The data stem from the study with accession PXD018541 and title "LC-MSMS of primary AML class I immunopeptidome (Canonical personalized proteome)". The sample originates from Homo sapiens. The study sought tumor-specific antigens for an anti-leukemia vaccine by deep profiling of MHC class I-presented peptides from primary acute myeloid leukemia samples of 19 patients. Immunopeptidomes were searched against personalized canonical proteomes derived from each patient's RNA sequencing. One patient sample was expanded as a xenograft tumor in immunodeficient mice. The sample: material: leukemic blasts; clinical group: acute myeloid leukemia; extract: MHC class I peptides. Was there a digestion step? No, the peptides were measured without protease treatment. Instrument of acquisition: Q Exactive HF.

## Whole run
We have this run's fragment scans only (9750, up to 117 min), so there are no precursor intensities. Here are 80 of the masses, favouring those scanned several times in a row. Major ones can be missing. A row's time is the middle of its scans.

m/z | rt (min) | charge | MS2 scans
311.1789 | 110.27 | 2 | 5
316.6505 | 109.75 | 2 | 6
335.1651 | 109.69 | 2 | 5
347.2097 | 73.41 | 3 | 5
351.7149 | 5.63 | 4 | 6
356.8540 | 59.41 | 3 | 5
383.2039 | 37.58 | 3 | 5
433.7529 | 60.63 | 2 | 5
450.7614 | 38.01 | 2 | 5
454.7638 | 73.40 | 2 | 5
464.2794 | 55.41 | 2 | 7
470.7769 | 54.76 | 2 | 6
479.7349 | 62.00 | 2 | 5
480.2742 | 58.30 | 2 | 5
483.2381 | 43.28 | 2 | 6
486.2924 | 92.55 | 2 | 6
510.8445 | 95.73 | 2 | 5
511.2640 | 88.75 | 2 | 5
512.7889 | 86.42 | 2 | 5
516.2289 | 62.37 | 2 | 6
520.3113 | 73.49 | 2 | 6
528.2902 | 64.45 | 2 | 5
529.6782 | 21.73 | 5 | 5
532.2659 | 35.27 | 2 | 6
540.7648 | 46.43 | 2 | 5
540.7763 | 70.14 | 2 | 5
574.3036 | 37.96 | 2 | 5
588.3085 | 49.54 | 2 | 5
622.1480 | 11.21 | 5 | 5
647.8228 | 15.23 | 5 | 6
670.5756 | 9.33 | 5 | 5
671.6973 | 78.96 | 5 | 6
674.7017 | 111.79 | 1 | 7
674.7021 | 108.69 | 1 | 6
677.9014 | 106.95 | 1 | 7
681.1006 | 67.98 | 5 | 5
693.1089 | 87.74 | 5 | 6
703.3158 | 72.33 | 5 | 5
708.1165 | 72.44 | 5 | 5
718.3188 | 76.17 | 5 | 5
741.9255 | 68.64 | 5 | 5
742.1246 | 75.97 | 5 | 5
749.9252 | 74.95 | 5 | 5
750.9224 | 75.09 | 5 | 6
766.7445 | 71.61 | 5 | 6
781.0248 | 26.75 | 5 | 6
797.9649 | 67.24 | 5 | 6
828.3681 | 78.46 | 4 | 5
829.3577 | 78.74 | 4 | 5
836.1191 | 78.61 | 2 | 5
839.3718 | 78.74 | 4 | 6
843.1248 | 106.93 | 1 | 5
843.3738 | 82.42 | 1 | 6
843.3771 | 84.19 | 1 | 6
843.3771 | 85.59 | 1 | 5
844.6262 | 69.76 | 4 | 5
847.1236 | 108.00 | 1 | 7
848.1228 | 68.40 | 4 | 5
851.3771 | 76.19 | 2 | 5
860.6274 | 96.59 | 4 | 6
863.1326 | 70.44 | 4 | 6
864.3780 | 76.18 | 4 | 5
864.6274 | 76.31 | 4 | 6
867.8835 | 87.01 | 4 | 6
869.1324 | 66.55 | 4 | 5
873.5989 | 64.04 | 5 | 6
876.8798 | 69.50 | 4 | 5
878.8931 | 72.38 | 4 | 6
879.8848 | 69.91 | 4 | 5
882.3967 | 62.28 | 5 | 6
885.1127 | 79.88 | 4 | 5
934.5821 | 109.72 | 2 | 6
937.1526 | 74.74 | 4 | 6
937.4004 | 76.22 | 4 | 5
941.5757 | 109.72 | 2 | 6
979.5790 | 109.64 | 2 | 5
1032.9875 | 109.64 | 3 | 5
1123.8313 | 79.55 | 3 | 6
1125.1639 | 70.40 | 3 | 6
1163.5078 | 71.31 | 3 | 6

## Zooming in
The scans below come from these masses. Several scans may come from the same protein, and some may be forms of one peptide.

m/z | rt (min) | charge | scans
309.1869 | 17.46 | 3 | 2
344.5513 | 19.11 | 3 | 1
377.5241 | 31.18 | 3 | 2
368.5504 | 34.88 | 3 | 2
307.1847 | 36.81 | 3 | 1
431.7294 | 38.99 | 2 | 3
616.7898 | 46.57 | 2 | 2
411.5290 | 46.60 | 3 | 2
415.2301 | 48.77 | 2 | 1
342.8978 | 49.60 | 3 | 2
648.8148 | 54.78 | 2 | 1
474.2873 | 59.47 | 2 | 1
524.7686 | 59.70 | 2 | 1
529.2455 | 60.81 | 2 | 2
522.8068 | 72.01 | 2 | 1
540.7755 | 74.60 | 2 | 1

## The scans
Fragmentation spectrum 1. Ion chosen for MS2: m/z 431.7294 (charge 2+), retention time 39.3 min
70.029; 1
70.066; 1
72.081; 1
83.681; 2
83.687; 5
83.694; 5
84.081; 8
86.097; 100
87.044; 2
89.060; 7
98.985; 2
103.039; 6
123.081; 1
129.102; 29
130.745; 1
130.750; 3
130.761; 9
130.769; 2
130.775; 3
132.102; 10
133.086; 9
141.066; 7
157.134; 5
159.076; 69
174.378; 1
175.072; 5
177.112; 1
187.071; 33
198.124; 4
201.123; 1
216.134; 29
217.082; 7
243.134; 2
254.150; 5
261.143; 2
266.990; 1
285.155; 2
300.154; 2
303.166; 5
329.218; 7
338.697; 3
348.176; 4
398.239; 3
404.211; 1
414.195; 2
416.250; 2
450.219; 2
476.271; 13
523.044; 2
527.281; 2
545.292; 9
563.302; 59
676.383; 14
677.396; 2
Peak assignments:
* 84.081 = immonium K-NH3
* 86.097 = immonium L/I
* 132.102 = y1
* 159.076 = a2
* 187.071 = b2
* 198.124 = internal-SK-H2O
* 201.123 = internal-IS
* 216.134 = internal-SK
* 217.082 = internal-SE
* 243.134 = y2-H2O
* 261.143 = y2
* 285.155 = internal-SKS-H2O
* 300.154 = b3
* 303.166 = internal-SKS
* 329.218 = internal-ISK
* 338.697 = y6++
* 348.176 = y3
* 416.250 = internal-ISKS
* 476.271 = y4
* 545.292 = y5-H2O
* 563.302 = y5
* 676.383 = y6
Peptide: DAISKSEL (confidence 99%)
From: Septin-6 (SEPTIN6, Q14141)

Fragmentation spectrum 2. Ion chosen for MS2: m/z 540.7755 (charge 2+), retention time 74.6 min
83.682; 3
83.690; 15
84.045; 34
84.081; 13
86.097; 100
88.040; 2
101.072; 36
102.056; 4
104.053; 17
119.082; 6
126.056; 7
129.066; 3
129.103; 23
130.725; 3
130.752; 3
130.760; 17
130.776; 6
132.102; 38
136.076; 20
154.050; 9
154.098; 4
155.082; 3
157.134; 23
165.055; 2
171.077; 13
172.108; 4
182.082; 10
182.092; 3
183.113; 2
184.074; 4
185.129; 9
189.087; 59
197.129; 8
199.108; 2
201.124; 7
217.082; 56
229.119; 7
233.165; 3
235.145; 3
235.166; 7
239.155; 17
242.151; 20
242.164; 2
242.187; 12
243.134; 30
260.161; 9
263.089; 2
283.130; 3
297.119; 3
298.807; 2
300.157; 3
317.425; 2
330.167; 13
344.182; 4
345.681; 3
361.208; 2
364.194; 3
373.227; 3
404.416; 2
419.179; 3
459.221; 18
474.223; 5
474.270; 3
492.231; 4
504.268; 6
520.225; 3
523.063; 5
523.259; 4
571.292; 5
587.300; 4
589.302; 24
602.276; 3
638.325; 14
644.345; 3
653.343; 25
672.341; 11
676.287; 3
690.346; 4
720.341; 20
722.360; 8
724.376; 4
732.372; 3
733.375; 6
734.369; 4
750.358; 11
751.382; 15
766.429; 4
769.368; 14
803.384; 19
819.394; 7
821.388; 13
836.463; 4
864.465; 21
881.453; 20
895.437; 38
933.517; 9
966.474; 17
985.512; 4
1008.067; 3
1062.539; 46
Peak assignments:
* 84.045 = immonium E-H2O
* 84.081 = immonium K-NH3
* 86.097 = immonium L/I
* 101.072 = immonium Q
* 102.056 = immonium E
* 104.053 = immonium M
* 132.102 = y1
* 189.087 = a2
* 217.082 = b2
* 242.151 = y2-H2O
* 243.134 = y2-NH3
* 260.161 = y2
* 330.167 = b3
* 344.182 = y3-NH3
* 361.208 = y3
* 373.227 = internal-LKM
* 492.231 = internal-KMMT
* 504.268 = internal-LKMM
* 571.292 = b5-H2O
* 589.302 = b5
* 720.341 = b6
* 733.375 = y6-H2O
* 751.382 = y6
* 803.384 = b7-H2O
* 821.388 = b7
* 864.465 = y7
Peptide: SELKMMTQL (confidence 99%)
From: Receptor-type tyrosine-protein kinase FLT3 (FLT3, P36888)

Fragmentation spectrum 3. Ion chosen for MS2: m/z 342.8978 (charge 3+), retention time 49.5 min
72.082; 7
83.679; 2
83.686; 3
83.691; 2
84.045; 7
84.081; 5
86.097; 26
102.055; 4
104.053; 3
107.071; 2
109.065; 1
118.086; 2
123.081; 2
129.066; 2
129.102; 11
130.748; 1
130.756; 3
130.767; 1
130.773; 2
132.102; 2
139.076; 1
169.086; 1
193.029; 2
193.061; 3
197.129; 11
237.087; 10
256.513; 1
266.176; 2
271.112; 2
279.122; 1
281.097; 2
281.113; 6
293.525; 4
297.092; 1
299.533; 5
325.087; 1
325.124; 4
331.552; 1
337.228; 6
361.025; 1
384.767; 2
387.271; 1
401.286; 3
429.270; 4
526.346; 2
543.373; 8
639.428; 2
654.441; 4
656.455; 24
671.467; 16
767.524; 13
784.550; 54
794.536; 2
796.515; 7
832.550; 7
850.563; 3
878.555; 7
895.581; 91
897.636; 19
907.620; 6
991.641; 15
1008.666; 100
Peak assignments:
* 72.082 = immonium V
* 84.045 = immonium E-H2O
* 84.081 = immonium K-NH3
* 86.097 = immonium L/I
* 102.055 = a1
* 132.102 = y1
* 387.271 = y3
* 526.346 = y4-NH3
* 543.373 = y4
* 639.428 = y5-NH3
* 656.455 = y5
* 767.524 = y6-NH3
* 784.550 = y6
* 796.515 = b6
* 878.555 = b7-NH3
* 895.581 = b7
* 897.636 = y7
Peptide: ELKIRRVL (confidence 98%)
From: Septin-6 (SEPTIN6, Q14141)

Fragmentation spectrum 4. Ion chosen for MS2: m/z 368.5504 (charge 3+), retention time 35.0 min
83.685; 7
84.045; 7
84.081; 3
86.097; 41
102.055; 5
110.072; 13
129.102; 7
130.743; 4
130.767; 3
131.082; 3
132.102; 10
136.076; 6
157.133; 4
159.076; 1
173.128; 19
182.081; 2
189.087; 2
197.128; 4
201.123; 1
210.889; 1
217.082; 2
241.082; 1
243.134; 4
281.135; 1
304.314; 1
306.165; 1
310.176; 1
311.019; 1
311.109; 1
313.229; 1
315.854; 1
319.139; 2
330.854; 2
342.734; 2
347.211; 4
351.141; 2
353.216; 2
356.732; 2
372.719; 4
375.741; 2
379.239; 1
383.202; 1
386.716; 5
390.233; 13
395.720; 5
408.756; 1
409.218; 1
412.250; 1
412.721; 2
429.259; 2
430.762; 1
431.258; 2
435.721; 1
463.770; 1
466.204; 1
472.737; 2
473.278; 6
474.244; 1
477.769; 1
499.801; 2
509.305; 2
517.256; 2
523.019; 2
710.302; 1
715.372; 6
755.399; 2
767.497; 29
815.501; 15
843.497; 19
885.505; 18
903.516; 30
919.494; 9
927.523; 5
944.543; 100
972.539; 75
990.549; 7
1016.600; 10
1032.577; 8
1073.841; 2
Peak assignments: no ion series assigned
Peptide: not identified

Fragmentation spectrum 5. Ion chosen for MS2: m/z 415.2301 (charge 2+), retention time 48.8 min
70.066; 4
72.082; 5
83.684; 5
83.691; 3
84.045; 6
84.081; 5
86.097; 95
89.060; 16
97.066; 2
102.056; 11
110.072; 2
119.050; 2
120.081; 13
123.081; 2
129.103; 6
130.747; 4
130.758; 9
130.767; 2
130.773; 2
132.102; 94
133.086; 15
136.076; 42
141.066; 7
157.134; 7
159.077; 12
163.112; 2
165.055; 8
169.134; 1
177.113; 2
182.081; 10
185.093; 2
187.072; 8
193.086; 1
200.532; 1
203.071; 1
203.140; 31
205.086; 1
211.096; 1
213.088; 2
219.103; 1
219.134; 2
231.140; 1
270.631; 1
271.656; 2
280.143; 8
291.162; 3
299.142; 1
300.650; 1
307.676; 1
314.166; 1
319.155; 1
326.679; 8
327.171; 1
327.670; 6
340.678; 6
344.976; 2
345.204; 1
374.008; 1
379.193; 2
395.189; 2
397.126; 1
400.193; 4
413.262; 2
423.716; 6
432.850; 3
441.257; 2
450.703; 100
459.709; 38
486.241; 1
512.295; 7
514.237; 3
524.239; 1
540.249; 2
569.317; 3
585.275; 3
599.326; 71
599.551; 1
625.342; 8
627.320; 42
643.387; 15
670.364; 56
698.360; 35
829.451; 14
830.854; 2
Peak assignments:
* 84.045 = immonium E-H2O
* 86.097 = immonium L/I
* 102.056 = immonium E
* 132.102 = y1
* 159.077 = a2
* 187.072 = b2
* 203.140 = y2
* 314.166 = b7++
* 340.678 = b8-H2O++
* 400.193 = b4
* 486.241 = a6
* 514.237 = b6
* 599.326 = a7
* 627.320 = b7
* 643.387 = y7
* 670.364 = a8
* 698.360 = b8
* 829.451 = precursor
Peptide: GEGRGGLAL (confidence 98%)
From: Arf-GAP with GTPase, ANK repeat and PH domain-containing protein 2 (AGAP2, Q99490)

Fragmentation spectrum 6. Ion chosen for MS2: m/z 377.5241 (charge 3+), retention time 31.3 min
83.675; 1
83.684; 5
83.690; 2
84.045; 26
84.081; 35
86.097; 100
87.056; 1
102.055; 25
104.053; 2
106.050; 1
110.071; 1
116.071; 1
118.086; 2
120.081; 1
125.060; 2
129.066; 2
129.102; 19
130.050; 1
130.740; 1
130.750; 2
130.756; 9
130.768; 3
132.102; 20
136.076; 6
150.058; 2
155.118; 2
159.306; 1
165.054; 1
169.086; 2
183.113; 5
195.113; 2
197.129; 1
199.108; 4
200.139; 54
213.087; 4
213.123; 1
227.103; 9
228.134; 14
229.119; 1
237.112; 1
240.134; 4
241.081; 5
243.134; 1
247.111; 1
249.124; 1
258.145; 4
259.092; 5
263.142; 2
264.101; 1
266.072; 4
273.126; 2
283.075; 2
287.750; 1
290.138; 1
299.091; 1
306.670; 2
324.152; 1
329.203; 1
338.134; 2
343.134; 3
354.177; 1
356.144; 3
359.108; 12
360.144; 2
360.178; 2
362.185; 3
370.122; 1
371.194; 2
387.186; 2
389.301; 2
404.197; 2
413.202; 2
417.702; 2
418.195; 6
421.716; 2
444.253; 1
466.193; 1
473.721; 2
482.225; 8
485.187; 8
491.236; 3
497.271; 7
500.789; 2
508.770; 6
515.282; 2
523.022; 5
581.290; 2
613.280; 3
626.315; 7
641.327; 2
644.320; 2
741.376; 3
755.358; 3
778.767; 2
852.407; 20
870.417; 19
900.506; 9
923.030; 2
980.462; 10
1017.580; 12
Peak assignments:
* 84.045 = immonium E-H2O
* 84.081 = immonium K-NH3
* 86.097 = immonium L/I
* 102.055 = immonium E
* 132.102 = y1
* 240.134 = b2-H2O
* 243.134 = y2-H2O
* 258.145 = b2
* 306.670 = b5++
* 338.134 = internal-EPE-H2O
* 356.144 = internal-EPE
* 362.185 = b6-H2O++
* 371.194 = b6++
* 387.186 = internal-EKE
* 485.187 = internal-EPEE
* 497.271 = b4-H2O
* 515.282 = b4
* 741.376 = b6
* 852.407 = b7-H2O
* 870.417 = b7
Peptide: KEKEPEEEL (confidence 99%)
From: Fermitin family homolog 3 (FERMT3, Q86UX7)

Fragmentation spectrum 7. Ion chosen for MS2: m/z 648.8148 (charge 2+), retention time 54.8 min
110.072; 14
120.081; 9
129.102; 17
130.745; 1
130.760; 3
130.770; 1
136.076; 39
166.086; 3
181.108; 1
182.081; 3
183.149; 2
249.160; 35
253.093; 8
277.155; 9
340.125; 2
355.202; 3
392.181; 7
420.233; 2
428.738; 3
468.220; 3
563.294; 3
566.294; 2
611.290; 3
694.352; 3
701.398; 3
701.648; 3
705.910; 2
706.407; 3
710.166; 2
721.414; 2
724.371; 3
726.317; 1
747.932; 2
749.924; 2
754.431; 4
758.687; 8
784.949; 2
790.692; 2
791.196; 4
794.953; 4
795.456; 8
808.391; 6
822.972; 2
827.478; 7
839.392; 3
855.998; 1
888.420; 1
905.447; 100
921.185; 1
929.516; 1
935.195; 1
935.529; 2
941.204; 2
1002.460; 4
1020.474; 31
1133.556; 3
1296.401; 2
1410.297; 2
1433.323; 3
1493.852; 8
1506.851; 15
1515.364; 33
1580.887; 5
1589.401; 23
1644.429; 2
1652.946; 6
Peak assignments:
* 136.076 = immonium Y
* 182.081 = y1
* 249.160 = a2
* 277.155 = b2
* 392.181 = b3
* 566.294 = y4
* 611.290 = internal-PNQRD
* 694.352 = y5
* 724.371 = internal-PNQRDL
* 808.391 = y6
* 888.420 = y7-NH3
* 905.447 = y7
* 1002.460 = b8
* 1020.474 = y8
* 1133.556 = y9
Peptide: YLDPNQRDLY (confidence 99%)
From: Zinc finger protein 573 (ZNF573, Q86YE8)

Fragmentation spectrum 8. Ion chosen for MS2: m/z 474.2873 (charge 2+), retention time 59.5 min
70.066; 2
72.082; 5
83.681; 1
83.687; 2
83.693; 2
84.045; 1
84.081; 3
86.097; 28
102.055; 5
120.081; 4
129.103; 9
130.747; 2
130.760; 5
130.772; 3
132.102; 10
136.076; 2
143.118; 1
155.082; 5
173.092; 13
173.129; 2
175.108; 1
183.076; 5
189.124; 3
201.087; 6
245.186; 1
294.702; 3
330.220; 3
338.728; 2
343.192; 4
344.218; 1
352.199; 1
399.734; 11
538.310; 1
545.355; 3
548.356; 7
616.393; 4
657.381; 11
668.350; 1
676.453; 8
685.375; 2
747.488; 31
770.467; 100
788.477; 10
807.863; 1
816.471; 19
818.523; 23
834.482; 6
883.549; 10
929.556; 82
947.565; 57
Peak assignments:
* 84.045 = immonium E-H2O
* 84.081 = immonium K-NH3
* 86.097 = immonium L/I
* 102.055 = a1
* 120.081 = immonium F
* 132.102 = y1
* 173.092 = a2
* 183.076 = b2-H2O
* 201.087 = b2
* 245.186 = y2
* 330.220 = y5-NH3++
* 338.728 = y5++
* 343.192 = b6-H2O++
* 352.199 = b6++
* 399.734 = b7-H2O++
* 538.310 = b5-H2O
* 545.355 = internal-KRFI
* 548.356 = y4
* 676.453 = y5
* 685.375 = b6-H2O
* 747.488 = y6
* 788.477 = a7
* 816.471 = b7
* 818.523 = y7
* 947.565 = precursor
Peptide: EAAKRFIL (confidence 99%)
From: Guanine nucleotide-binding protein subunit alpha-15 (GNA15, P30679)

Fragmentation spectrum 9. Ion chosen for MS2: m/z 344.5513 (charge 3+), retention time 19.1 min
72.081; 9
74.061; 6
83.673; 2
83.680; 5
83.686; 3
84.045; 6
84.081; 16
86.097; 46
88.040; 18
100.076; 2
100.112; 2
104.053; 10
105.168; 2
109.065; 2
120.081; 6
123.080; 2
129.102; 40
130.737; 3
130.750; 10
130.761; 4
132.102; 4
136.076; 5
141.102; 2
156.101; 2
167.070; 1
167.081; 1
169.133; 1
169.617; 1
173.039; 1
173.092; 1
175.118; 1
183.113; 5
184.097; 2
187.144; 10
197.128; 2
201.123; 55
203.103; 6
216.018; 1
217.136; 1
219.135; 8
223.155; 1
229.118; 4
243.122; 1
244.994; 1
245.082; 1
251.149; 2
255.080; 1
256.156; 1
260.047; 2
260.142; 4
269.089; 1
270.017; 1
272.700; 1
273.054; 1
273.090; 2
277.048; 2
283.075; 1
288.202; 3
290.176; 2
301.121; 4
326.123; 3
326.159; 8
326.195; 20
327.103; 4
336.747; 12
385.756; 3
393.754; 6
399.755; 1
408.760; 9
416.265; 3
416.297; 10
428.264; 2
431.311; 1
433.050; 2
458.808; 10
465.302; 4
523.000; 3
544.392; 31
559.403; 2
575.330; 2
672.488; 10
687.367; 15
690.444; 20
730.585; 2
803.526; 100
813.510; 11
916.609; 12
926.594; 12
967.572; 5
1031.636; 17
Peak assignments:
* 84.081 = immonium K-NH3
* 86.097 = immonium L/I
* 88.040 = a1
* 104.053 = immonium M
* 132.102 = y1
* 201.123 = a2
* 229.118 = b2
* 260.142 = internal-MK
* 272.700 = y4++
* 288.202 = y2
* 336.747 = y5++
* 393.754 = y6-NH3++
* 416.297 = y3
* 458.808 = y7++
* 544.392 = y4
* 672.488 = y5
* 803.526 = y6
* 916.609 = y7
* 1031.636 = precursor
Peptide: DLMKKKRI (confidence 99%)
From: Structural maintenance of chromosomes protein 2 (SMC2, O95347)

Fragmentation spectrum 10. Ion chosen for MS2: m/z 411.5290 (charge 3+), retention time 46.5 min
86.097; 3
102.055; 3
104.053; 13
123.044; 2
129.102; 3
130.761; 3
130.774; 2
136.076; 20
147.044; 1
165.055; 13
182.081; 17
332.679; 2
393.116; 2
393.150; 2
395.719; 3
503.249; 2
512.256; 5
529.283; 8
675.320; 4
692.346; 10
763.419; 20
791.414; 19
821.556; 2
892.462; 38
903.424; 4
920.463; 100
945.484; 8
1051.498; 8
Peak assignments:
* 102.055 = immonium E
* 104.053 = immonium M
* 136.076 = immonium Y
* 182.081 = y1
* 512.256 = b4-NH3
* 529.283 = b4
* 675.320 = b5-NH3
* 692.346 = b5
* 763.419 = a6
* 791.414 = b6
* 892.462 = a7
* 903.424 = b7-NH3
* 920.463 = b7
* 1051.498 = b8
Peptide: RRSEYVEMY (confidence 99%)
From: Transcription factor NF-E2 45 kDa subunit (NFE2, Q16621)

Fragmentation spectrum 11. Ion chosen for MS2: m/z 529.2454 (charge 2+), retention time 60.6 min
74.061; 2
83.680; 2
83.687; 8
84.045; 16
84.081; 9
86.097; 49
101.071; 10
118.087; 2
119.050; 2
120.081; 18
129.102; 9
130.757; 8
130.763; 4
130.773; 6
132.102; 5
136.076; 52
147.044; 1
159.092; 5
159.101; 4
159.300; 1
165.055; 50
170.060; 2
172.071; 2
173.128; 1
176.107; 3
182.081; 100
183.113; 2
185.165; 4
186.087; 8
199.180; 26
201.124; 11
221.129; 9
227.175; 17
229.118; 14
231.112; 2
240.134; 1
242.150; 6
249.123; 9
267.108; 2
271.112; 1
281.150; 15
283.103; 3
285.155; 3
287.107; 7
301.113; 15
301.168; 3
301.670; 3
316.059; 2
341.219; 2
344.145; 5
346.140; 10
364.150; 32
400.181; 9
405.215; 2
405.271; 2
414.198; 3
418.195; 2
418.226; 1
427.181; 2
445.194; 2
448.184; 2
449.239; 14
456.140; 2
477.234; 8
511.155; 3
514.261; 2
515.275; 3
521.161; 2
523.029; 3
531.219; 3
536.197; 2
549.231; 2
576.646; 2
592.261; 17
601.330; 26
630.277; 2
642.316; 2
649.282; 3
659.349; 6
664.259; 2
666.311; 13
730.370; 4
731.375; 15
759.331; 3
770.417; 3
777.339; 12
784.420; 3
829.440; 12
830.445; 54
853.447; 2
Peak assignments:
* 74.061 = immonium T
* 84.045 = immonium Q-NH3
* 86.097 = immonium L/I
* 101.071 = immonium Q
* 120.081 = immonium F
* 136.076 = immonium Y
* 182.081 = y1
* 186.087 = internal-GQ
* 201.124 = internal-DI-CO
* 221.129 = a2
* 229.118 = internal-DI
* 231.112 = b2-H2O
* 249.123 = b2
* 281.150 = y2
* 285.155 = internal-GQV
* 301.113 = internal-DGQ
* 344.145 = internal-DID
* 346.140 = b3-H2O
* 364.150 = b3
* 400.181 = internal-DGQV
* 414.198 = internal-IDGQ
* 445.194 = internal-TDID
* 449.239 = a4
* 477.234 = b4
* 592.261 = b5
* 649.282 = b6
* 759.331 = b7-H2O
* 777.339 = b7
Peptide: FTDIDGQVY (confidence 99%)
From: WD repeat-containing protein 11 (WDR11, Q9BZH6)

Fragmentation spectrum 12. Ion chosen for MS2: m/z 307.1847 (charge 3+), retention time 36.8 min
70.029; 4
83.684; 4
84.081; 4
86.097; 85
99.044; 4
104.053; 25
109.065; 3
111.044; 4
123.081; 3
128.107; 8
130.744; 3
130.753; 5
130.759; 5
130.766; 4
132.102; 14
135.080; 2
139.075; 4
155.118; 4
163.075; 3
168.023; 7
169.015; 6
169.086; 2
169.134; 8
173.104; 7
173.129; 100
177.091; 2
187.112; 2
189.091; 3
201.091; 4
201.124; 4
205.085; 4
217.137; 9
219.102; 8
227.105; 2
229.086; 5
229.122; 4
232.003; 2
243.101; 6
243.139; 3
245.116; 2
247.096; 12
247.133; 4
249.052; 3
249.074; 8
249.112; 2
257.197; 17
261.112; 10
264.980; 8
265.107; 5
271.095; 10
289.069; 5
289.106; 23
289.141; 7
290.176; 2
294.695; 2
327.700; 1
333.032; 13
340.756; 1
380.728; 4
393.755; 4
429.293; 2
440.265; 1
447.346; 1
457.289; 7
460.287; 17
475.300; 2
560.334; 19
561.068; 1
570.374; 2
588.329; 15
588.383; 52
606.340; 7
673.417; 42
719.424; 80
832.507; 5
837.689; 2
Peak assignments:
* 84.081 = immonium K-NH3
* 86.097 = immonium L/I
* 104.053 = immonium M
* 132.102 = y1
* 173.129 = a2
* 201.124 = b2
* 294.695 = y5++
* 457.289 = internal-KRTA
* 460.287 = y4
* 570.374 = y5-H2O
* 588.383 = y5
* 719.424 = y6
* 832.507 = y7
Peptide: SIMKRTAL (confidence 99%)
From: V-type proton ATPase catalytic subunit A (ATP6V1A, P38606)

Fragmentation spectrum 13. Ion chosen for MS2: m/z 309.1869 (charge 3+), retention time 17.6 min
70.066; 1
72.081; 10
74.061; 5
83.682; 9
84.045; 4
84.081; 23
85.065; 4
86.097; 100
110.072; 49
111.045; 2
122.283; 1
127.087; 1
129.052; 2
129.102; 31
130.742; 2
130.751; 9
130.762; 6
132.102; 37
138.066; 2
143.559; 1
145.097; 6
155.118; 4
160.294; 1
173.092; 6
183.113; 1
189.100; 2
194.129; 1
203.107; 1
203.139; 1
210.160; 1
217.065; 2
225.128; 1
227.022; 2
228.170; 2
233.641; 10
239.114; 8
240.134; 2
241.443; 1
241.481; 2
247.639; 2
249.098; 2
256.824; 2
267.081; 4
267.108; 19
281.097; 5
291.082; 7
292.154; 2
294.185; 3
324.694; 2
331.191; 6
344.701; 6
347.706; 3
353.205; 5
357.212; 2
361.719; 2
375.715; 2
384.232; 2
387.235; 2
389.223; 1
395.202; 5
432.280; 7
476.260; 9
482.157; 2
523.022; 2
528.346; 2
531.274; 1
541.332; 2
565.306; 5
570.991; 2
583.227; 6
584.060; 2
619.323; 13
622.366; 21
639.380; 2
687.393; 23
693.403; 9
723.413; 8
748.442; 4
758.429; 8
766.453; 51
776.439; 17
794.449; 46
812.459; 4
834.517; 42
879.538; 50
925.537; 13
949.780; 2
Peak assignments:
* 72.081 = immonium V
* 74.061 = immonium T
* 84.045 = immonium E-H2O
* 84.081 = immonium K-NH3
* 86.097 = immonium L/I
* 110.072 = immonium H
* 132.102 = y1
* 145.097 = internal-TA-CO
* 173.092 = internal-TA
* 189.100 = b3-H2O++
* 203.139 = y2
* 228.170 = internal-KV
* 239.114 = a2
* 247.639 = b4++
* 249.098 = b2-H2O
* 267.108 = b2
* 353.205 = b6-H2O++
* 357.212 = internal-EKV
* 395.202 = b3
* 432.280 = y4
* 476.260 = b4-H2O
* 622.366 = b5
* 723.413 = b6
* 766.453 = a7
* 776.439 = b7-H2O
* 794.449 = b7
Peptide: HEKVKTAL (confidence 99%)
From: Calcitonin gene-related peptide type 1 receptor (CALCRL, Q16602)

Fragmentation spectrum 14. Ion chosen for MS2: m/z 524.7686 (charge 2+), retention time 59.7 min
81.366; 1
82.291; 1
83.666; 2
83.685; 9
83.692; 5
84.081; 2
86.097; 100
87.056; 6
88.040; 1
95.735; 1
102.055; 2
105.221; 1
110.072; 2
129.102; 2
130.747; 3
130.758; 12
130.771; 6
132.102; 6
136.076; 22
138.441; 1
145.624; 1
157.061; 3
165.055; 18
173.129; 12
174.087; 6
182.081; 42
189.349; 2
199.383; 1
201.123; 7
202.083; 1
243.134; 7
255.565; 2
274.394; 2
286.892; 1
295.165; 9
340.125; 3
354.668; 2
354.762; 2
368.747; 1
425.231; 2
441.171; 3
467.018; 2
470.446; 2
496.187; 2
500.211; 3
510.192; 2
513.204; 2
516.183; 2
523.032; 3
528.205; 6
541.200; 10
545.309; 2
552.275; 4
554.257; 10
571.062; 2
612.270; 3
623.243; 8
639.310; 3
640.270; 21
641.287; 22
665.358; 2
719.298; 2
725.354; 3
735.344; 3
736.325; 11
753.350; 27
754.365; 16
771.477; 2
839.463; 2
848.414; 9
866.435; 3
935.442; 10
Peak assignments:
* 86.097 = immonium L/I
* 88.040 = immonium D
* 110.072 = immonium H
* 136.076 = immonium Y
* 173.129 = a2
* 182.081 = y1
* 201.123 = b2
* 295.165 = y2
* 425.231 = b8-H2O++
* 441.171 = internal-SDTH
* 545.309 = y4
* 641.287 = b6
* 754.365 = b7
* 848.414 = y7
* 935.442 = y8
Peptide: ISSDTHLLY (confidence 99%)
From: Calcitonin gene-related peptide type 1 receptor (CALCRL, Q16602)

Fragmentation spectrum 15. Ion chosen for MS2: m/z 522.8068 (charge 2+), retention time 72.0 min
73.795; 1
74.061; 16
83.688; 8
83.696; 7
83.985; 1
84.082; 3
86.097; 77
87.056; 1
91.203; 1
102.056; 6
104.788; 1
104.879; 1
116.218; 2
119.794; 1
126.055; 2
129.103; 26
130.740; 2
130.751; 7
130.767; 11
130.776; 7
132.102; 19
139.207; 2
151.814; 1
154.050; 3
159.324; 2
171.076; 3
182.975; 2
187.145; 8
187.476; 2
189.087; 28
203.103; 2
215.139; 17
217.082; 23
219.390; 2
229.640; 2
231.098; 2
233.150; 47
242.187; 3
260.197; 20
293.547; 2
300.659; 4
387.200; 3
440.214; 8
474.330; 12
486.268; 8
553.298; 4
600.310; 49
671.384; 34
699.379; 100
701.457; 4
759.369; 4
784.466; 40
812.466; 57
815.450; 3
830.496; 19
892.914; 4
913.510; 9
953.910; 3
Peak assignments:
* 74.061 = immonium T
* 86.097 = immonium L/I
* 87.056 = immonium N
* 102.056 = immonium E
* 132.102 = y1
* 203.103 = internal-ET-CO
* 215.139 = y2-H2O
* 231.098 = internal-ET
* 233.150 = y2
* 300.659 = b5++
* 387.200 = b3
* 486.268 = b4
* 600.310 = b5
* 671.384 = a6
* 699.379 = b6
* 784.466 = a7
* 812.466 = b7
* 913.510 = b8
Peptide: RETVNVITL (confidence 99%)
From: Tumor susceptibility gene 101 protein (TSG101, Q99816)

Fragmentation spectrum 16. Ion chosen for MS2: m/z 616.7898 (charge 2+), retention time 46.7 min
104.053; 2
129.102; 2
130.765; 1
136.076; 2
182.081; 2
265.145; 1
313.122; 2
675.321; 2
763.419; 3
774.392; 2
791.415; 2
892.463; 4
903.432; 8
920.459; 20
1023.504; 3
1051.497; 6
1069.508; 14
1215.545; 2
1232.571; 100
Same neutral mass as scan 10, in a different charge state and at about the same time. Recurring here: scan 10's b6, b7, b8 and y1.
Peak assignments:
* 104.053 = immonium M
* 136.076 = immonium Y
* 182.081 = y1
* 265.145 = b4++
* 313.122 = y2
* 675.321 = b5-NH3
* 763.419 = a6
* 774.392 = b6-NH3
* 791.415 = b6
* 892.463 = a7
* 903.432 = b7-NH3
* 920.459 = b7
* 1023.504 = a8
* 1051.497 = b8
* 1232.571 = precursor
Peptide: RRSEYVEMY (confidence 99%)
From: Transcription factor NF-E2 45 kDa subunit (NFE2, Q16621)

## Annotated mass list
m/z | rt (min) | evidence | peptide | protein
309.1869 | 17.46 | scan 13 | HEKVKTAL | CALCRL
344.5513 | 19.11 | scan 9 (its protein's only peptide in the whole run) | DLMKKKRI | SMC2 (rests on one peptide)
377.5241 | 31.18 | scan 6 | KEKEPEEEL | FERMT3
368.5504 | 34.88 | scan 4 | unknown | -
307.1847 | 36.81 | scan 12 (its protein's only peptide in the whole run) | SIMKRTAL | ATP6V1A (rests on one peptide)
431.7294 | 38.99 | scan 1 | DAISKSEL | SEPTIN6
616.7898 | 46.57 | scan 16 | RRSEYVEMY | NFE2
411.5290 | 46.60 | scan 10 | RRSEYVEMY | NFE2
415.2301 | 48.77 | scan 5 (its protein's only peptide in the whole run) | GEGRGGLAL | AGAP2 (rests on one peptide)
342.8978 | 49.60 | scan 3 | ELKIRRVL | SEPTIN6
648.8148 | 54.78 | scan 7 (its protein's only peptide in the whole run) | YLDPNQRDLY | ZNF573 (rests on one peptide)
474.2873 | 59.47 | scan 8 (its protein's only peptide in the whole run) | EAAKRFIL | GNA15 (rests on one peptide)
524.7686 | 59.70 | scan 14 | ISSDTHLLY | CALCRL
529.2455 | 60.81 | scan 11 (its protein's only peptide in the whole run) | FTDIDGQVY | WDR11 (rests on one peptide)
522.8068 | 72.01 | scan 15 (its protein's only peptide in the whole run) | RETVNVITL | TSG101 (rests on one peptide)
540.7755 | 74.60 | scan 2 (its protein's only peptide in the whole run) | SELKMMTQL | FLT3 (rests on one peptide)

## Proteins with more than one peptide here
- Scans 1 and 3: 2 peptides of Septin-6 (SEPTIN6, Q14141). These scans cover residues 133-140 and 187-194 of its 434 residues.
- Scans 13 and 14: 2 peptides of Calcitonin gene-related peptide type 1 receptor (CALCRL, Q16602). These scans cover residues 132-139 and 284-292 of its 461 residues.